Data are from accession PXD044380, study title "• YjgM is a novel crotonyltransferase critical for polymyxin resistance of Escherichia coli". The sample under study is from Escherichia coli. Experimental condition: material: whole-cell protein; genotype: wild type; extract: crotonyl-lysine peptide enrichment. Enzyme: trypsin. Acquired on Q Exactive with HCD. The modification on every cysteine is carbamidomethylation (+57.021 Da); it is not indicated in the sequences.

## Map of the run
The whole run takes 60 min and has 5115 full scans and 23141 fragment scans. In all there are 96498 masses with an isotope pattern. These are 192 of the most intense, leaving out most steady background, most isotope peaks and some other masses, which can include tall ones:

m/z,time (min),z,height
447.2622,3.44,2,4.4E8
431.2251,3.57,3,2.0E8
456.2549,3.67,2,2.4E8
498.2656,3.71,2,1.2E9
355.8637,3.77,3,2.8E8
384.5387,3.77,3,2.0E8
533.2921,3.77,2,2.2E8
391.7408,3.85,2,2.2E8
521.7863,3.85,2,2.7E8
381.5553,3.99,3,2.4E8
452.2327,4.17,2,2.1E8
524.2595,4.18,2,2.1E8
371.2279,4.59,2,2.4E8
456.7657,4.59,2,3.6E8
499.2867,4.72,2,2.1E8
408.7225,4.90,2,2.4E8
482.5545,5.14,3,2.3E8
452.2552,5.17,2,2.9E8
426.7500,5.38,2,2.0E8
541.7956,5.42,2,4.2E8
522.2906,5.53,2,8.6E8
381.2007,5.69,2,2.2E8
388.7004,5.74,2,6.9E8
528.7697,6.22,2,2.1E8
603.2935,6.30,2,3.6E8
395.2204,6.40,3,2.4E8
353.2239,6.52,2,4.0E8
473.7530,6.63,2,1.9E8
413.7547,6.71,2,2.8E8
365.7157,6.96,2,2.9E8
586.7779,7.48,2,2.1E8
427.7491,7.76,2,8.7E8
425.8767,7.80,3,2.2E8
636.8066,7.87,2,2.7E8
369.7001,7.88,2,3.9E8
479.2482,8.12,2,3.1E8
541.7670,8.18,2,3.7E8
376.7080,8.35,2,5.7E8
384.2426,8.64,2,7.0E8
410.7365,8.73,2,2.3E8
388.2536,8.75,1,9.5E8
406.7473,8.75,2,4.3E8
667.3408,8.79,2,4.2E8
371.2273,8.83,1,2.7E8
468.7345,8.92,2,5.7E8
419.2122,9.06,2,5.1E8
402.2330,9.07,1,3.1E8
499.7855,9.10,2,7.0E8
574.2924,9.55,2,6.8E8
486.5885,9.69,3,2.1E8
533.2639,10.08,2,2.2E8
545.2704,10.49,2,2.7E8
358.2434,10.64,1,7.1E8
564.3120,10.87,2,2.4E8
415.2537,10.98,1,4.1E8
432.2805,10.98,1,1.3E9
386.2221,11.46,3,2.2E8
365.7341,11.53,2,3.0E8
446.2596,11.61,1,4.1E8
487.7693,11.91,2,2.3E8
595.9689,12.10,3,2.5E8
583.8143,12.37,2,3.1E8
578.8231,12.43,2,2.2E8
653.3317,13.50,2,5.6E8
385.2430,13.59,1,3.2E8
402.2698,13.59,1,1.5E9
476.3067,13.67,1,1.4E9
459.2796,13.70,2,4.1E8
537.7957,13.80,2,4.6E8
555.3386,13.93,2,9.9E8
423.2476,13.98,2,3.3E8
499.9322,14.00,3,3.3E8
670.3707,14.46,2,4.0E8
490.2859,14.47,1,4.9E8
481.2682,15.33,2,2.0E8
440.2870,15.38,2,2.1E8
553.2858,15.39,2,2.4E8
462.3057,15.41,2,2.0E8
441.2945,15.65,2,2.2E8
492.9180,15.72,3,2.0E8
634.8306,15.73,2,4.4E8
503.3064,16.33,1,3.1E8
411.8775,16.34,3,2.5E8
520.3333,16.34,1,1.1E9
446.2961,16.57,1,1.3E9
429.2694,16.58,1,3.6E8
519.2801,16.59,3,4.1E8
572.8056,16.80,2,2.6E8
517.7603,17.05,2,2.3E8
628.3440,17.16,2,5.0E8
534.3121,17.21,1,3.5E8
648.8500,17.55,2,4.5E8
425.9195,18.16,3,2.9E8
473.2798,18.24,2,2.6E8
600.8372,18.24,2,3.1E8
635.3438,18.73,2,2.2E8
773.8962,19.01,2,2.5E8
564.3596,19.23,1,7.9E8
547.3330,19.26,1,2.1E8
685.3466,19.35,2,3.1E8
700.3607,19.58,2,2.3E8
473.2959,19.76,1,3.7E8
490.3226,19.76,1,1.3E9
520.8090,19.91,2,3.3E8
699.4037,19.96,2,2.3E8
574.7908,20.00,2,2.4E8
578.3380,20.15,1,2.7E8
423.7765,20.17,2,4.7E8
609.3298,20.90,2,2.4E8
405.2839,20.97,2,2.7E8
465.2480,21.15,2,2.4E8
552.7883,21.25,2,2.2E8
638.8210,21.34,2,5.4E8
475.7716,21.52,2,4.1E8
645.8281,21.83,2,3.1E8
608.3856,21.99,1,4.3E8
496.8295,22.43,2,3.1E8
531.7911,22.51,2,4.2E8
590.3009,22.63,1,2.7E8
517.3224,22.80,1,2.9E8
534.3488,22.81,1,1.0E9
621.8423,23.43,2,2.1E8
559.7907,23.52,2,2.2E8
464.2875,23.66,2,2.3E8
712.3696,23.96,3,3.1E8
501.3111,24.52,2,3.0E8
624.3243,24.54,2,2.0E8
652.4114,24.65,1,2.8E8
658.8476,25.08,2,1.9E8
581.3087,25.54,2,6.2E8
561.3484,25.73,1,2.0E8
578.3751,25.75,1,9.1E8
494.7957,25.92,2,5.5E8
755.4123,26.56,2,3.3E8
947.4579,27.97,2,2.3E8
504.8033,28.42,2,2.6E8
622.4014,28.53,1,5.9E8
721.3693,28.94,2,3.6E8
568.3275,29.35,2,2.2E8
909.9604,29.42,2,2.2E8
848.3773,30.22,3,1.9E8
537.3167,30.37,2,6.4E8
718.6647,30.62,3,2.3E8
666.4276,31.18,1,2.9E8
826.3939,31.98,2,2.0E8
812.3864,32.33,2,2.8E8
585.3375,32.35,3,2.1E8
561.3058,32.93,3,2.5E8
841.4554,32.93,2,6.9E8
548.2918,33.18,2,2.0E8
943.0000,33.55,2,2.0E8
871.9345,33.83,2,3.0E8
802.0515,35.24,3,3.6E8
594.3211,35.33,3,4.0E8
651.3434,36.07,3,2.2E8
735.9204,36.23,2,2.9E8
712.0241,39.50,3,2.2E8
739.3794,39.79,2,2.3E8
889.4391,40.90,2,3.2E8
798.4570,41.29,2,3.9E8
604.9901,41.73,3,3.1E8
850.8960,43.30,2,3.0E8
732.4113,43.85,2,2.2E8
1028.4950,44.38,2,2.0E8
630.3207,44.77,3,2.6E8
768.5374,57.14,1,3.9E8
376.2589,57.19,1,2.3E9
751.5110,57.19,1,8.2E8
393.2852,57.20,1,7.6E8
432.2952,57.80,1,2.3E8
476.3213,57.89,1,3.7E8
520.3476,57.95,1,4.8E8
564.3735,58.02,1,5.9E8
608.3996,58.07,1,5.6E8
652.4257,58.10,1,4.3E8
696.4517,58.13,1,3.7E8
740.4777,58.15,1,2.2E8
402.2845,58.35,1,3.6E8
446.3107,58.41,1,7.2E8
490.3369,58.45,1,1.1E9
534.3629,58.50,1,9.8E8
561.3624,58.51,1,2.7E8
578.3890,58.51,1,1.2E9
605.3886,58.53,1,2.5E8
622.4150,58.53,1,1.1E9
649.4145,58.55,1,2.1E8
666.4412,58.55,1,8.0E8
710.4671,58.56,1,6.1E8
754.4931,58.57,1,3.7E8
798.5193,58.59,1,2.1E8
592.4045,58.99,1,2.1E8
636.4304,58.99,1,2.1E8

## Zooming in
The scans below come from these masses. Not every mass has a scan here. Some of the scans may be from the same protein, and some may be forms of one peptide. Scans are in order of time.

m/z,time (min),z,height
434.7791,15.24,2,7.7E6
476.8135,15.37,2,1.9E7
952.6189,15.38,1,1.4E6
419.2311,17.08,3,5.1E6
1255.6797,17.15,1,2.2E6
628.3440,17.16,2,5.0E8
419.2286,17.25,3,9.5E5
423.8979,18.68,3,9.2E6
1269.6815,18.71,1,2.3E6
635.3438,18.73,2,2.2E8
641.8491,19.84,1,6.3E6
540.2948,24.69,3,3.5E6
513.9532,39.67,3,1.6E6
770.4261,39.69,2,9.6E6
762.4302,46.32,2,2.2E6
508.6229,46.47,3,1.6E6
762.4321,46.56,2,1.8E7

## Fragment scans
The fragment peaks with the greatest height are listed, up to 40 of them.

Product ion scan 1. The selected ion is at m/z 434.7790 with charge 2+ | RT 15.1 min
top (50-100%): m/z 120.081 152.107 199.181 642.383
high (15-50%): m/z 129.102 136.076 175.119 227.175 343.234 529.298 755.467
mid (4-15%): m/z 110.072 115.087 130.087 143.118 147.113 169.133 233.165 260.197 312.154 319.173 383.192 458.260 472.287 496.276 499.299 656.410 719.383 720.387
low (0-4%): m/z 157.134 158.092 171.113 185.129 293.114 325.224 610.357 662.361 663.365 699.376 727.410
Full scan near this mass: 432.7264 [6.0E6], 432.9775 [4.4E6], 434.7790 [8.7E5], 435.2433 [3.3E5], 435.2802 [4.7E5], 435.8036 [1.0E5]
Possible sequences:
1. ILLADK(+68.03)K - 90%
Protein: Chaperonin GroEL (groEL, P0A6F7)
Fragment annotation: 147.113 [y1]; 343.234 [y2]; 458.260 [y3]; 529.298 [y4]; 642.383 [y5]; 755.467 [y6]; 227.175 [b2]; 129.102 [y1-18]; 130.087 [y1-17]; 325.224 [y2-18]; 199.181 [a2]; 157.134 [internal LA-28]; 185.129 [internal LA]; 312.154 [internal DK(+68.03)]; 383.192 [internal ADK(+68.03)]; 496.276 [internal LADK(+68.03)]

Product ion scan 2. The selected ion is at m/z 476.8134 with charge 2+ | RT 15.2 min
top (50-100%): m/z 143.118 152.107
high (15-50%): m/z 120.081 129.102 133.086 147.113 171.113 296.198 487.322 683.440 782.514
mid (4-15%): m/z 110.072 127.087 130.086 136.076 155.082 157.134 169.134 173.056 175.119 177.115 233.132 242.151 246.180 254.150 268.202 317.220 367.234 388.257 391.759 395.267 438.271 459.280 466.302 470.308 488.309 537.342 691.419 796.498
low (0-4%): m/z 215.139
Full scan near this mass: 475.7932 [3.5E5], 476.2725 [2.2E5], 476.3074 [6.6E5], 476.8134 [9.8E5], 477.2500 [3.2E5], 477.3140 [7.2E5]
Possible sequences:
1. GIVK(+68.03)VAAVK - 99%
Protein: Chaperonin GroEL (groEL, P0A6F7)
Fragment annotation: 147.113 [y1]; 246.180 [y2]; 317.220 [y3]; 388.257 [y4]; 487.322 [y5]; 683.440 [y6]; 782.514 [y7]; 391.759 [y7(2+)]; 171.113 [b2]; 466.302 [b4]; 129.102 [y1-18]; 130.086 [y1-17]; 143.118 [a2]; 242.151 [internal VAA]; 268.202 [internal VK(+68.03)-28]; 296.198 [internal VK(+68.03)]; 367.234 [internal K(+68.03)VA]; 395.267 [internal VK(+68.03)V]; 438.271 [internal K(+68.03)VAA]

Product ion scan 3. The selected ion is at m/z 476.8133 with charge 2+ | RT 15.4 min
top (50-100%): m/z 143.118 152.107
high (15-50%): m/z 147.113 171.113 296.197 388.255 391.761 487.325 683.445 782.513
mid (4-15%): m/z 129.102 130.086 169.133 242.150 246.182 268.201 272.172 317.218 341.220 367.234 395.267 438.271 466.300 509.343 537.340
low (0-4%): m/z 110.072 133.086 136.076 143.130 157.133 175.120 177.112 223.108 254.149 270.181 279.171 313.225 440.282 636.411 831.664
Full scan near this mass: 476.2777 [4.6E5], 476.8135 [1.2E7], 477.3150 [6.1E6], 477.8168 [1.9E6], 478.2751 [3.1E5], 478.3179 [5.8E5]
The same precursor as scan 2 and at about the same time. Shared peaks include scan 2's y1, y2, y3, y4, y5, y6, y7 and y7(2+).
Possible sequences:
1. GIVK(+68.03)VAAVK - 99%
Protein: Chaperonin GroEL (groEL, P0A6F7)
Fragment annotation: 147.113 [y1]; 246.182 [y2]; 317.218 [y3]; 388.255 [y4]; 487.325 [y5]; 683.445 [y6]; 782.513 [y7]; 391.761 [y7(2+)]; 171.113 [b2]; 270.181 [b3]; 466.300 [b4]; 636.411 [b6]; 129.102 [y1-18]; 130.086 [y1-17]; 143.118 [a2]; 242.150 [internal VAA]; 268.201 [internal VK(+68.03)-28]; 296.197 [internal VK(+68.03)]; 341.220 [internal VAAV]; 367.234 [internal K(+68.03)VA]; 395.267 [internal VK(+68.03)V]; 438.271 [internal K(+68.03)VAA]

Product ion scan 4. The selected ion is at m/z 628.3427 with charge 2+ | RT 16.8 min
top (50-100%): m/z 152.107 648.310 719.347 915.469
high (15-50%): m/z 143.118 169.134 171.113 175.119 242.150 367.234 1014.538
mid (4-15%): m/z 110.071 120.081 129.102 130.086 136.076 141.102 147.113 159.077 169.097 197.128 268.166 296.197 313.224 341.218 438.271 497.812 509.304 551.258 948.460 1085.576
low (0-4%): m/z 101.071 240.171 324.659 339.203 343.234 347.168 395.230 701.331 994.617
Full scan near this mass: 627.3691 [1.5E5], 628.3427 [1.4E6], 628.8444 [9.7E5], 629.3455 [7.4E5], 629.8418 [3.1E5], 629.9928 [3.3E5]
Possible sequences:
1. VAAVK(+68.03)APGFGDR - 99%
Protein: Chaperonin GroEL (groEL, P0A6F7)
Fragment annotation: 175.119 [y1]; 347.168 [y3]; 551.258 [y5]; 648.310 [y6]; 324.659 [y6(2+)]; 719.347 [y7]; 915.469 [y8]; 1014.538 [y9]; 1085.576 [y10]; 171.113 [b2]; 242.150 [b3]; 341.218 [b4]; 701.331 [y7-18]; 143.118 [a2]; 313.224 [a4]; 141.102 [internal AP-28]; 169.097 [internal AP]; 240.171 [internal K(+68.03)A-28]; 268.166 [internal K(+68.03)A]; 296.197 [internal VK(+68.03)]; 367.234 [internal AVK(+68.03)]; 438.271 [internal AAVK(+68.03)]; 120.081 [Imm-F]

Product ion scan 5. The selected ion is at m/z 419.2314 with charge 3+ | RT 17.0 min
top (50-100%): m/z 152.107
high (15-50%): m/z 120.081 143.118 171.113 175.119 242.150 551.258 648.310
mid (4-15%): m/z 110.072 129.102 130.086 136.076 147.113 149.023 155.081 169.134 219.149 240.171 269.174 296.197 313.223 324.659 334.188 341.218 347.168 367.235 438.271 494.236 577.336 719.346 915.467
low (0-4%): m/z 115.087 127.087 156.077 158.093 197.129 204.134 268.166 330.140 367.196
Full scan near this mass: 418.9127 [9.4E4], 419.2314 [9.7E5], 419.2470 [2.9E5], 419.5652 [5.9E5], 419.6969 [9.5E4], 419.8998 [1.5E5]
Same neutral mass as scan 4, at another charge and at about the same time. The peaks in common include that scan's b4, y1, y3, y5, y6, y6(2+), y7 and y8.
Possible sequences:
1. VAAVK(+68.03)APGFGDR - 99%
Protein: Chaperonin GroEL (groEL, P0A6F7)
Fragment annotation: 175.119 [y1]; 347.168 [y3]; 494.236 [y4]; 551.258 [y5]; 648.310 [y6]; 324.659 [y6(2+)]; 719.346 [y7]; 915.467 [y8]; 171.113 [b2]; 242.150 [b3]; 341.218 [b4]; 269.174 [b5(2+)]; 158.093 [y1-17]; 330.140 [y3-17]; 143.118 [a2]; 313.223 [a4]; 127.087 [internal PG-28]; 155.081 [internal PG]; 240.171 [internal K(+68.03)A-28]; 268.166 [internal K(+68.03)A]; 296.197 [internal VK(+68.03)]; 367.235 [internal AVK(+68.03)]; 438.271 [internal AAVK(+68.03)]; 120.081 [Imm-F]

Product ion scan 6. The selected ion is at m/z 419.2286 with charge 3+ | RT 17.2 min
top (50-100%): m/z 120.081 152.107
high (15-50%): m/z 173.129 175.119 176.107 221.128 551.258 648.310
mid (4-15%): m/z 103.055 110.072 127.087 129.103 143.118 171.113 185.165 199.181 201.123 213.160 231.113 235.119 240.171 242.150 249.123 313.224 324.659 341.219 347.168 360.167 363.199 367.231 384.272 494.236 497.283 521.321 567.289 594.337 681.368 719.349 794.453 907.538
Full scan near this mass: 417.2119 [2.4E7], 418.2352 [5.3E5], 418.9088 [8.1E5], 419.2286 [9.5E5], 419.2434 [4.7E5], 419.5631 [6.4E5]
Same neutral mass as scan 4, in a different charge state and at about the same time. Recurring here: that scan's b3, b4, y1, y3, y5, y6, y6(2+) and y7.
Possible sequences:
1. VAAVK(+68.03)APGFGDR - 90%
Protein: Chaperonin GroEL (groEL, P0A6F7)
Fragment annotation: 175.119 [y1]; 347.168 [y3]; 494.236 [y4]; 551.258 [y5]; 648.310 [y6]; 324.659 [y6(2+)]; 719.349 [y7]; 171.113 [b2]; 242.150 [b3]; 341.219 [b4]; 143.118 [a2]; 313.224 [a4]; 120.081 [Imm-F]
Another precursor seems to contribute: FTVLISPHVNK (3+, m/z 418.91): 249.123 [b2]; 497.283 [y4]; 594.337 [y5]; 681.368 [y6]; 794.453 [y7]; 907.538 [y8]

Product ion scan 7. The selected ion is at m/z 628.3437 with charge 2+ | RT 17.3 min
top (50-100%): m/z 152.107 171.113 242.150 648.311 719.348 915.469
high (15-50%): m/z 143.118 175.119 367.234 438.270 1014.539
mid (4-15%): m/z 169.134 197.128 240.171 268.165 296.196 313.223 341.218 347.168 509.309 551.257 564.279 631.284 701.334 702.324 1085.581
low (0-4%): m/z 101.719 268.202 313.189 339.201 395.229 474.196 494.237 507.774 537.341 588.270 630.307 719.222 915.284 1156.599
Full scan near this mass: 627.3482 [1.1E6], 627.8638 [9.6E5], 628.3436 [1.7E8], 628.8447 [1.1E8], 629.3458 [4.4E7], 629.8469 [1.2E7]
The same neutral mass as scan 5, in a different charge state and at about the same time. The peaks in common include scan 5's b4, y1, y3, y4, y5, y6, y7 and y8.
Possible sequences:
1. VAAVK(+68.03)APGFGDR - 99%
Protein: Chaperonin GroEL (groEL, P0A6F7)
Fragment annotation: 175.119 [y1]; 347.168 [y3]; 494.237 [y4]; 551.257 [y5]; 648.311 [y6]; 719.348 [y7]; 915.469 [y8]; 1014.539 [y9]; 507.774 [y9(2+)]; 1085.581 [y10]; 171.113 [b2]; 242.150 [b3]; 341.218 [b4]; 537.341 [b5]; 630.307 [y6-18]; 631.284 [y6-17]; 701.334 [y7-18]; 702.324 [y7-17]; 143.118 [a2]; 313.223 [a4]; 240.171 [internal K(+68.03)A-28]; 268.165 [internal K(+68.03)A]; 268.202 [internal VK(+68.03)-28]; 296.196 [internal VK(+68.03)]; 367.234 [internal AVK(+68.03)]; 438.270 [internal AAVK(+68.03)]; 474.196 [internal PGFGD]

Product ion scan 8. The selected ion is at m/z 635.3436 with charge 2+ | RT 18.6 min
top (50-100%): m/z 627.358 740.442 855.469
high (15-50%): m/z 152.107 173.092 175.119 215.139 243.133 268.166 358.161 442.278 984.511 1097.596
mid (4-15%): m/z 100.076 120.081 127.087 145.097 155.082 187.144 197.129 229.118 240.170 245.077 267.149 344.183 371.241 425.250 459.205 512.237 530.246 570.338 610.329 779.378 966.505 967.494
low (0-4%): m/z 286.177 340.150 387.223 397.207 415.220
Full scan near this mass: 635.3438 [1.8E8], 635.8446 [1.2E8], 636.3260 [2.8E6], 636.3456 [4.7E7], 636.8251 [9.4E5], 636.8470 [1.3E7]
Possible sequences:
1. ATLEDLGQAK(+68.03)R - 99%
Protein: Chaperonin GroEL (groEL, P0A6F7)
Fragment annotation: 175.119 [y1]; 371.241 [y2]; 442.278 [y3]; 570.338 [y4]; 627.358 [y5]; 740.442 [y6]; 855.469 [y7]; 984.511 [y8]; 1097.596 [y9]; 173.092 [b2]; 286.177 [b3]; 415.220 [b4]; 530.246 [b5]; 425.250 [y3-17]; 610.329 [y5-17]; 966.505 [y8-18]; 967.494 [y8-17]; 155.082 [b2-18]; 268.166 [b3-18]; 397.207 [b4-18]; 512.237 [b5-18]; 145.097 [a2]; 387.223 [a4]; 187.144 [internal TL-28]; 197.129 [internal TL-18]; 215.139 [internal TL]; 229.118 [internal DL]; 243.133 [internal LE]; 245.077 [internal ED]; 340.150 [internal LED-18]; 344.183 [internal TLE]; 358.161 [internal LED]; 459.205 [internal TLED]

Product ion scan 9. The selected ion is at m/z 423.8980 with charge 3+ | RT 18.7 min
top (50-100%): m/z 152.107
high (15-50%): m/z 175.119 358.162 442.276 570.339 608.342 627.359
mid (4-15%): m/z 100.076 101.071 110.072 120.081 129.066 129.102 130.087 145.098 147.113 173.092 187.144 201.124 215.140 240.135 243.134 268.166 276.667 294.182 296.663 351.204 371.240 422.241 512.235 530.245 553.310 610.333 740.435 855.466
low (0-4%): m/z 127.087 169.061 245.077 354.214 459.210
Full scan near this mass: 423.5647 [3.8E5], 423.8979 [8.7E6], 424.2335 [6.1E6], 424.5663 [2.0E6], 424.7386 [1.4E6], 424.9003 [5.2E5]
The same neutral mass as scan 8, in a different charge state and at about the same time. Recurring here: scan 8's b5, y1, y2, y3, y4, y5, y6 and y7.
Possible sequences:
1. ATLEDLGQAK(+68.03)R - 99%
Protein: Chaperonin GroEL (groEL, P0A6F7)
Fragment annotation: 175.119 [y1]; 371.240 [y2]; 442.276 [y3]; 570.339 [y4]; 627.359 [y5]; 740.435 [y6]; 855.466 [y7]; 173.092 [b2]; 530.245 [b5]; 354.214 [y2-17]; 553.310 [y4-17]; 610.333 [y5-17]; 268.166 [b3-18]; 512.235 [b5-18]; 145.098 [a2]; 187.144 [internal TL-28]; 215.140 [internal TL]; 243.134 [internal LE]; 245.077 [internal ED]; 358.162 [internal LED]; 459.210 [internal TLED]; 101.071 [Imm-Q]

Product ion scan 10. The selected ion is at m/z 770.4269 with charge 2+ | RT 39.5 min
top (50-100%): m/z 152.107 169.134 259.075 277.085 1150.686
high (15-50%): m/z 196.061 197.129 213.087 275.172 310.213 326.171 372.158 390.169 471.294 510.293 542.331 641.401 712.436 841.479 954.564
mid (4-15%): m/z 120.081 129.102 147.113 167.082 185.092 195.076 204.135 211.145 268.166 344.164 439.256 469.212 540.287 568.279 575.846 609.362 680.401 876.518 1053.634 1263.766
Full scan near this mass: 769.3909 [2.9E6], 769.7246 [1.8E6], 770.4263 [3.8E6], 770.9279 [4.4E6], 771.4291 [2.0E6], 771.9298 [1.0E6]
Possible sequences:
1. EM(+15.99)LPVLEAVAK(+68.03)AGK - 90%
Protein: Chaperonin GroEL (groEL, P0A6F7)
Fragment annotation: 147.113 [y1]; 204.135 [y2]; 275.172 [y3]; 471.294 [y4]; 542.331 [y5]; 641.401 [y6]; 712.436 [y7]; 841.479 [y8]; 954.564 [y9]; 1053.634 [y10]; 1150.686 [y11]; 575.846 [y11(2+)]; 1263.766 [y12]; 277.085 [b2]; 390.169 [b3]; 129.102 [y1-18]; 213.087 [b2-64]; 259.075 [b2-18]; 326.171 [b3-64]; 372.158 [b3-18]; 469.212 [b4-18]; 568.279 [b5-18]; 169.134 [internal PV-28]; 197.129 [internal PV]; 211.145 [internal LP]; 268.166 [internal AK(+68.03)]; 310.213 [internal LPV]; 439.256 [internal PVLE]; 510.293 [internal PVLEA]; 609.362 [internal PVLEAV]

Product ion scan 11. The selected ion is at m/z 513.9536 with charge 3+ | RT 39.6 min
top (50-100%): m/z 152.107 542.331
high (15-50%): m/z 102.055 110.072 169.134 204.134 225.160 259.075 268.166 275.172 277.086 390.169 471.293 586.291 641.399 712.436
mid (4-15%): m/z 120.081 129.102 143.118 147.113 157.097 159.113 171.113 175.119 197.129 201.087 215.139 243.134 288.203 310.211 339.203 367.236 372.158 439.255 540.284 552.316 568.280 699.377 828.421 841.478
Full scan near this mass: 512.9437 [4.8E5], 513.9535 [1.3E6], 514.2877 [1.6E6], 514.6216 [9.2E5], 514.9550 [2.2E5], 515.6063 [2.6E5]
Same neutral mass as scan 10, in a different charge state and at about the same time. The peaks in common include scan 10's y1, y2, y3, y4, y5, y6, y7 and y8.
Possible sequences:
1. EM(+15.99)LPVLEAVAK(+68.03)AGK - 90%
Protein: Chaperonin GroEL (groEL, P0A6F7)
Fragment annotation: 147.113 [y1]; 204.134 [y2]; 275.172 [y3]; 471.293 [y4]; 542.331 [y5]; 641.399 [y6]; 712.436 [y7]; 841.478 [y8]; 277.086 [b2]; 390.169 [b3]; 586.291 [b5]; 699.377 [b6]; 828.421 [b7]; 129.102 [y1-18]; 259.075 [b2-18]; 372.158 [b3-18]; 568.280 [b5-18]; 102.055 [a1]; 143.118 [internal AV-28]; 169.134 [internal PV-28]; 171.113 [internal AV]; 197.129 [internal PV]; 201.087 [internal EA]; 215.139 [internal LE-28]; 243.134 [internal LE]; 268.166 [internal AK(+68.03)]; 310.211 [internal LPV]; 339.203 [internal AK(+68.03)A]; 367.236 [internal VAK(+68.03)]; 439.255 [internal PVLE]

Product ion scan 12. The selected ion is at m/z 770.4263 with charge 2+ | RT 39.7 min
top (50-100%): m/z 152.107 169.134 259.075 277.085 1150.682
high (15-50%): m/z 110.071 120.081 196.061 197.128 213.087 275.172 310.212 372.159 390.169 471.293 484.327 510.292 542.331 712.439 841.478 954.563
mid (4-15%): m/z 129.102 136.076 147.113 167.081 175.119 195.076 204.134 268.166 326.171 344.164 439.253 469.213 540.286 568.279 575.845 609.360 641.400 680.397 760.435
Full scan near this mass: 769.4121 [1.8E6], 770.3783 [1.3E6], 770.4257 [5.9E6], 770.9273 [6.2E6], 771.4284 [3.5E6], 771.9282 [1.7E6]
Same neutral mass as scan 11, at another charge and at about the same time. The peaks in common include that scan's y1, y2, y3, y4, y5, y6, y7 and y8.
Possible sequences:
1. EM(+15.99)LPVLEAVAK(+68.03)AGK - 90%
Protein: Chaperonin GroEL (groEL, P0A6F7)
Fragment annotation: 147.113 [y1]; 204.134 [y2]; 275.172 [y3]; 471.293 [y4]; 542.331 [y5]; 641.400 [y6]; 712.439 [y7]; 841.478 [y8]; 954.563 [y9]; 1150.682 [y11]; 575.845 [y11(2+)]; 277.085 [b2]; 390.169 [b3]; 129.102 [y1-18]; 213.087 [b2-64]; 259.075 [b2-18]; 326.171 [b3-64]; 372.159 [b3-18]; 469.213 [b4-18]; 568.279 [b5-18]; 169.134 [internal PV-28]; 197.128 [internal PV]; 268.166 [internal AK(+68.03)]; 310.212 [internal LPV]; 439.253 [internal PVLE]; 510.292 [internal PVLEA]; 609.360 [internal PVLEAV]

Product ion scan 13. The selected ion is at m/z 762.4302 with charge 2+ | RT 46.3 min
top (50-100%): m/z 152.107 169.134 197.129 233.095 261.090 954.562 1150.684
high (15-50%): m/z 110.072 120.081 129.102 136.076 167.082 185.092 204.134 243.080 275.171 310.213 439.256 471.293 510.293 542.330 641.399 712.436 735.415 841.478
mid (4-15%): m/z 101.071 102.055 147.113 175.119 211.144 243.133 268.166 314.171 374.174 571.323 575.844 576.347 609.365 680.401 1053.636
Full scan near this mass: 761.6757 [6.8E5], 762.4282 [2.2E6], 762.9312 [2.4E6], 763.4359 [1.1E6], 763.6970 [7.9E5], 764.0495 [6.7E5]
Relative to scan 12, the neutral mass is about 15.99 Da lighter. The peaks in common include scan 12's y4, y5, y6, y7, y8, y9, y11 and y11(2+). Moved by the same mass: that scan's b2 to 261.090, b3 to 374.174.
Possible sequences:
1. EMLPVLEAVAK(+68.03)AGK - 90%
Protein: Chaperonin GroEL (groEL, P0A6F7)
Fragment annotation: 147.113 [y1]; 204.134 [y2]; 275.171 [y3]; 471.293 [y4]; 542.330 [y5]; 641.399 [y6]; 712.436 [y7]; 841.478 [y8]; 954.562 [y9]; 1053.636 [y10]; 1150.684 [y11]; 575.844 [y11(2+)]; 261.090 [b2]; 374.174 [b3]; 129.102 [y1-18]; 243.080 [b2-18]; 102.055 [a1]; 233.095 [a2]; 169.134 [internal PV-28]; 197.129 [internal PV]; 211.144 [internal LP]; 243.133 [internal LE]; 268.166 [internal AK(+68.03)]; 310.213 [internal LPV]; 314.171 [internal LEA]; 439.256 [internal PVLE]; 510.293 [internal PVLEA]; 609.365 [internal PVLEAV]; 576.347 [y11(2+)+i]

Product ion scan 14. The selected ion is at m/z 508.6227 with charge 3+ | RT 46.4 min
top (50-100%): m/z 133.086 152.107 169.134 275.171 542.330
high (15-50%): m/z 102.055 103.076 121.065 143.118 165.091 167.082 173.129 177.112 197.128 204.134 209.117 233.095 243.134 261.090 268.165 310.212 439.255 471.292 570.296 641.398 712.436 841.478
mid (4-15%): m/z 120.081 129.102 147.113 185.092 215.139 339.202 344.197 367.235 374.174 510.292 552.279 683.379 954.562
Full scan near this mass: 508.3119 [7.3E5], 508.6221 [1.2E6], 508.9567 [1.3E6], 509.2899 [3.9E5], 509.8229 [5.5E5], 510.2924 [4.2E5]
Same neutral mass as scan 13, at another charge and at about the same time. The peaks in common include that scan's y2, y3, y4, y5, y6, y7, y8 and y9.
Possible sequences:
1. EMLPVLEAVAK(+68.03)AGK - 90%
Protein: Chaperonin GroEL (groEL, P0A6F7)
Fragment annotation: 147.113 [y1]; 204.134 [y2]; 275.171 [y3]; 471.292 [y4]; 542.330 [y5]; 641.398 [y6]; 712.436 [y7]; 841.478 [y8]; 954.562 [y9]; 261.090 [b2]; 374.174 [b3]; 570.296 [b5]; 683.379 [b6]; 129.102 [y1-18]; 552.279 [b5-18]; 102.055 [a1]; 233.095 [a2]; 169.134 [internal PV-28]; 197.128 [internal PV]; 215.139 [internal LE-28]; 243.134 [internal LE]; 268.165 [internal AK(+68.03)]; 310.212 [internal LPV]; 339.202 [internal AK(+68.03)A]; 367.235 [internal VAK(+68.03)]; 439.255 [internal PVLE]; 510.292 [internal PVLEA]

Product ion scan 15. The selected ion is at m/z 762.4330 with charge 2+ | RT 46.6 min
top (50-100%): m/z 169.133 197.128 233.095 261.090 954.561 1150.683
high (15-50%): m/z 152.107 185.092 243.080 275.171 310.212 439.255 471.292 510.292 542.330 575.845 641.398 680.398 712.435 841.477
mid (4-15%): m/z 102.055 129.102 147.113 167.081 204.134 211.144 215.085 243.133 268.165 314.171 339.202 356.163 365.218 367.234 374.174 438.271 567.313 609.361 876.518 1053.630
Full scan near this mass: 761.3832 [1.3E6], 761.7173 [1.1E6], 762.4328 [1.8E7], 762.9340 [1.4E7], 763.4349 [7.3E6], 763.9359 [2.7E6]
Same neutral mass as scan 14, at another charge and at about the same time. Shared peaks include scan 14's y2, y3, y4, y5, y6, y7, y8 and y9.
Possible sequences:
1. EMLPVLEAVAK(+68.03)AGK - 90%
Protein: Chaperonin GroEL (groEL, P0A6F7)
Fragment annotation: 147.113 [y1]; 204.134 [y2]; 275.171 [y3]; 471.292 [y4]; 542.330 [y5]; 641.398 [y6]; 712.435 [y7]; 841.477 [y8]; 954.561 [y9]; 1053.630 [y10]; 1150.683 [y11]; 575.845 [y11(2+)]; 261.090 [b2]; 374.174 [b3]; 129.102 [y1-18]; 243.080 [b2-18]; 356.163 [b3-18]; 102.055 [a1]; 233.095 [a2]; 169.133 [internal PV-28]; 197.128 [internal PV]; 211.144 [internal LP]; 243.133 [internal LE]; 268.165 [internal AK(+68.03)]; 310.212 [internal LPV]; 314.171 [internal LEA]; 339.202 [internal AK(+68.03)A]; 367.234 [internal VAK(+68.03)]; 438.271 [internal AVAK(+68.03)]; 439.255 [internal PVLE]; 510.292 [internal PVLEA]; 609.361 [internal PVLEAV]

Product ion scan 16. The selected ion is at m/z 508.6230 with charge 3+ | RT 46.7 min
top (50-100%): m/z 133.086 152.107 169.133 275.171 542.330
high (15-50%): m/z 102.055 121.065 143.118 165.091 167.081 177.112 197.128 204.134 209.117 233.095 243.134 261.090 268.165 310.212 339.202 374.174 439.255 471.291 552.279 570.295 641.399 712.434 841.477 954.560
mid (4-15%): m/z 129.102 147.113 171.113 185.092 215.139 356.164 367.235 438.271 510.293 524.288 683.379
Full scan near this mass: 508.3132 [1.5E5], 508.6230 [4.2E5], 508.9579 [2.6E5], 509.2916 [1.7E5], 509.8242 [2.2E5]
The same precursor as scan 14 and at about the same time. Recurring here: scan 14's y2, y3, y4, y5, y6, y7, y8 and y9.
Possible sequences:
1. EMLPVLEAVAK(+68.03)AGK - 90%
Protein: Chaperonin GroEL (groEL, P0A6F7)
Fragment annotation: 147.113 [y1]; 204.134 [y2]; 275.171 [y3]; 471.291 [y4]; 542.330 [y5]; 641.399 [y6]; 712.434 [y7]; 841.477 [y8]; 954.560 [y9]; 261.090 [b2]; 374.174 [b3]; 570.295 [b5]; 683.379 [b6]; 129.102 [y1-18]; 356.164 [b3-18]; 552.279 [b5-18]; 102.055 [a1]; 233.095 [a2]; 143.118 [internal AV-28]; 169.133 [internal PV-28]; 171.113 [internal AV]; 197.128 [internal PV]; 215.139 [internal LE-28]; 243.134 [internal LE]; 268.165 [internal AK(+68.03)]; 310.212 [internal LPV]; 339.202 [internal AK(+68.03)A]; 367.235 [internal VAK(+68.03)]; 438.271 [internal AVAK(+68.03)]; 439.255 [internal PVLE]; 510.293 [internal PVLEA]

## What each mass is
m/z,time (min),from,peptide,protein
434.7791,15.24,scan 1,ILLADK(+68.03)K,groEL
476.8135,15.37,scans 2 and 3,GIVK(+68.03)VAAVK,groEL
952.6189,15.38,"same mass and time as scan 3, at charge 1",GIVK(+68.03)VAAVK,groEL
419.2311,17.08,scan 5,VAAVK(+68.03)APGFGDR,groEL
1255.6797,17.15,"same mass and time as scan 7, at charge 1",VAAVK(+68.03)APGFGDR,groEL
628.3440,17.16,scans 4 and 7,VAAVK(+68.03)APGFGDR,groEL
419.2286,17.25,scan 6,VAAVK(+68.03)APGFGDR,groEL
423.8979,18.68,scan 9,ATLEDLGQAK(+68.03)R,groEL
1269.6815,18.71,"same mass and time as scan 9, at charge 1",ATLEDLGQAK(+68.03)R,groEL
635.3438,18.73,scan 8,ATLEDLGQAK(+68.03)R,groEL
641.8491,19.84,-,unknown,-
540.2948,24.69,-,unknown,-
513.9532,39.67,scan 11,EM(+15.99)LPVLEAVAK(+68.03)AGK,groEL
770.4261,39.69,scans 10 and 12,EM(+15.99)LPVLEAVAK(+68.03)AGK,groEL
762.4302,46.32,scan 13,EMLPVLEAVAK(+68.03)AGK,groEL
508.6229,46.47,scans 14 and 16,EMLPVLEAVAK(+68.03)AGK,groEL
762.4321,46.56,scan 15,EMLPVLEAVAK(+68.03)AGK,groEL

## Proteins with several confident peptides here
- Scans 1, 2, 3, 4, 5, 6, 7, 8, 9, 10, 11, 12, 13, 14, 15 and 16: 5 peptides of Chaperonin GroEL (groEL, P0A6F7). These scans cover residues 220-226, 232-245, 269-284 and 312-322 of its 548 residues.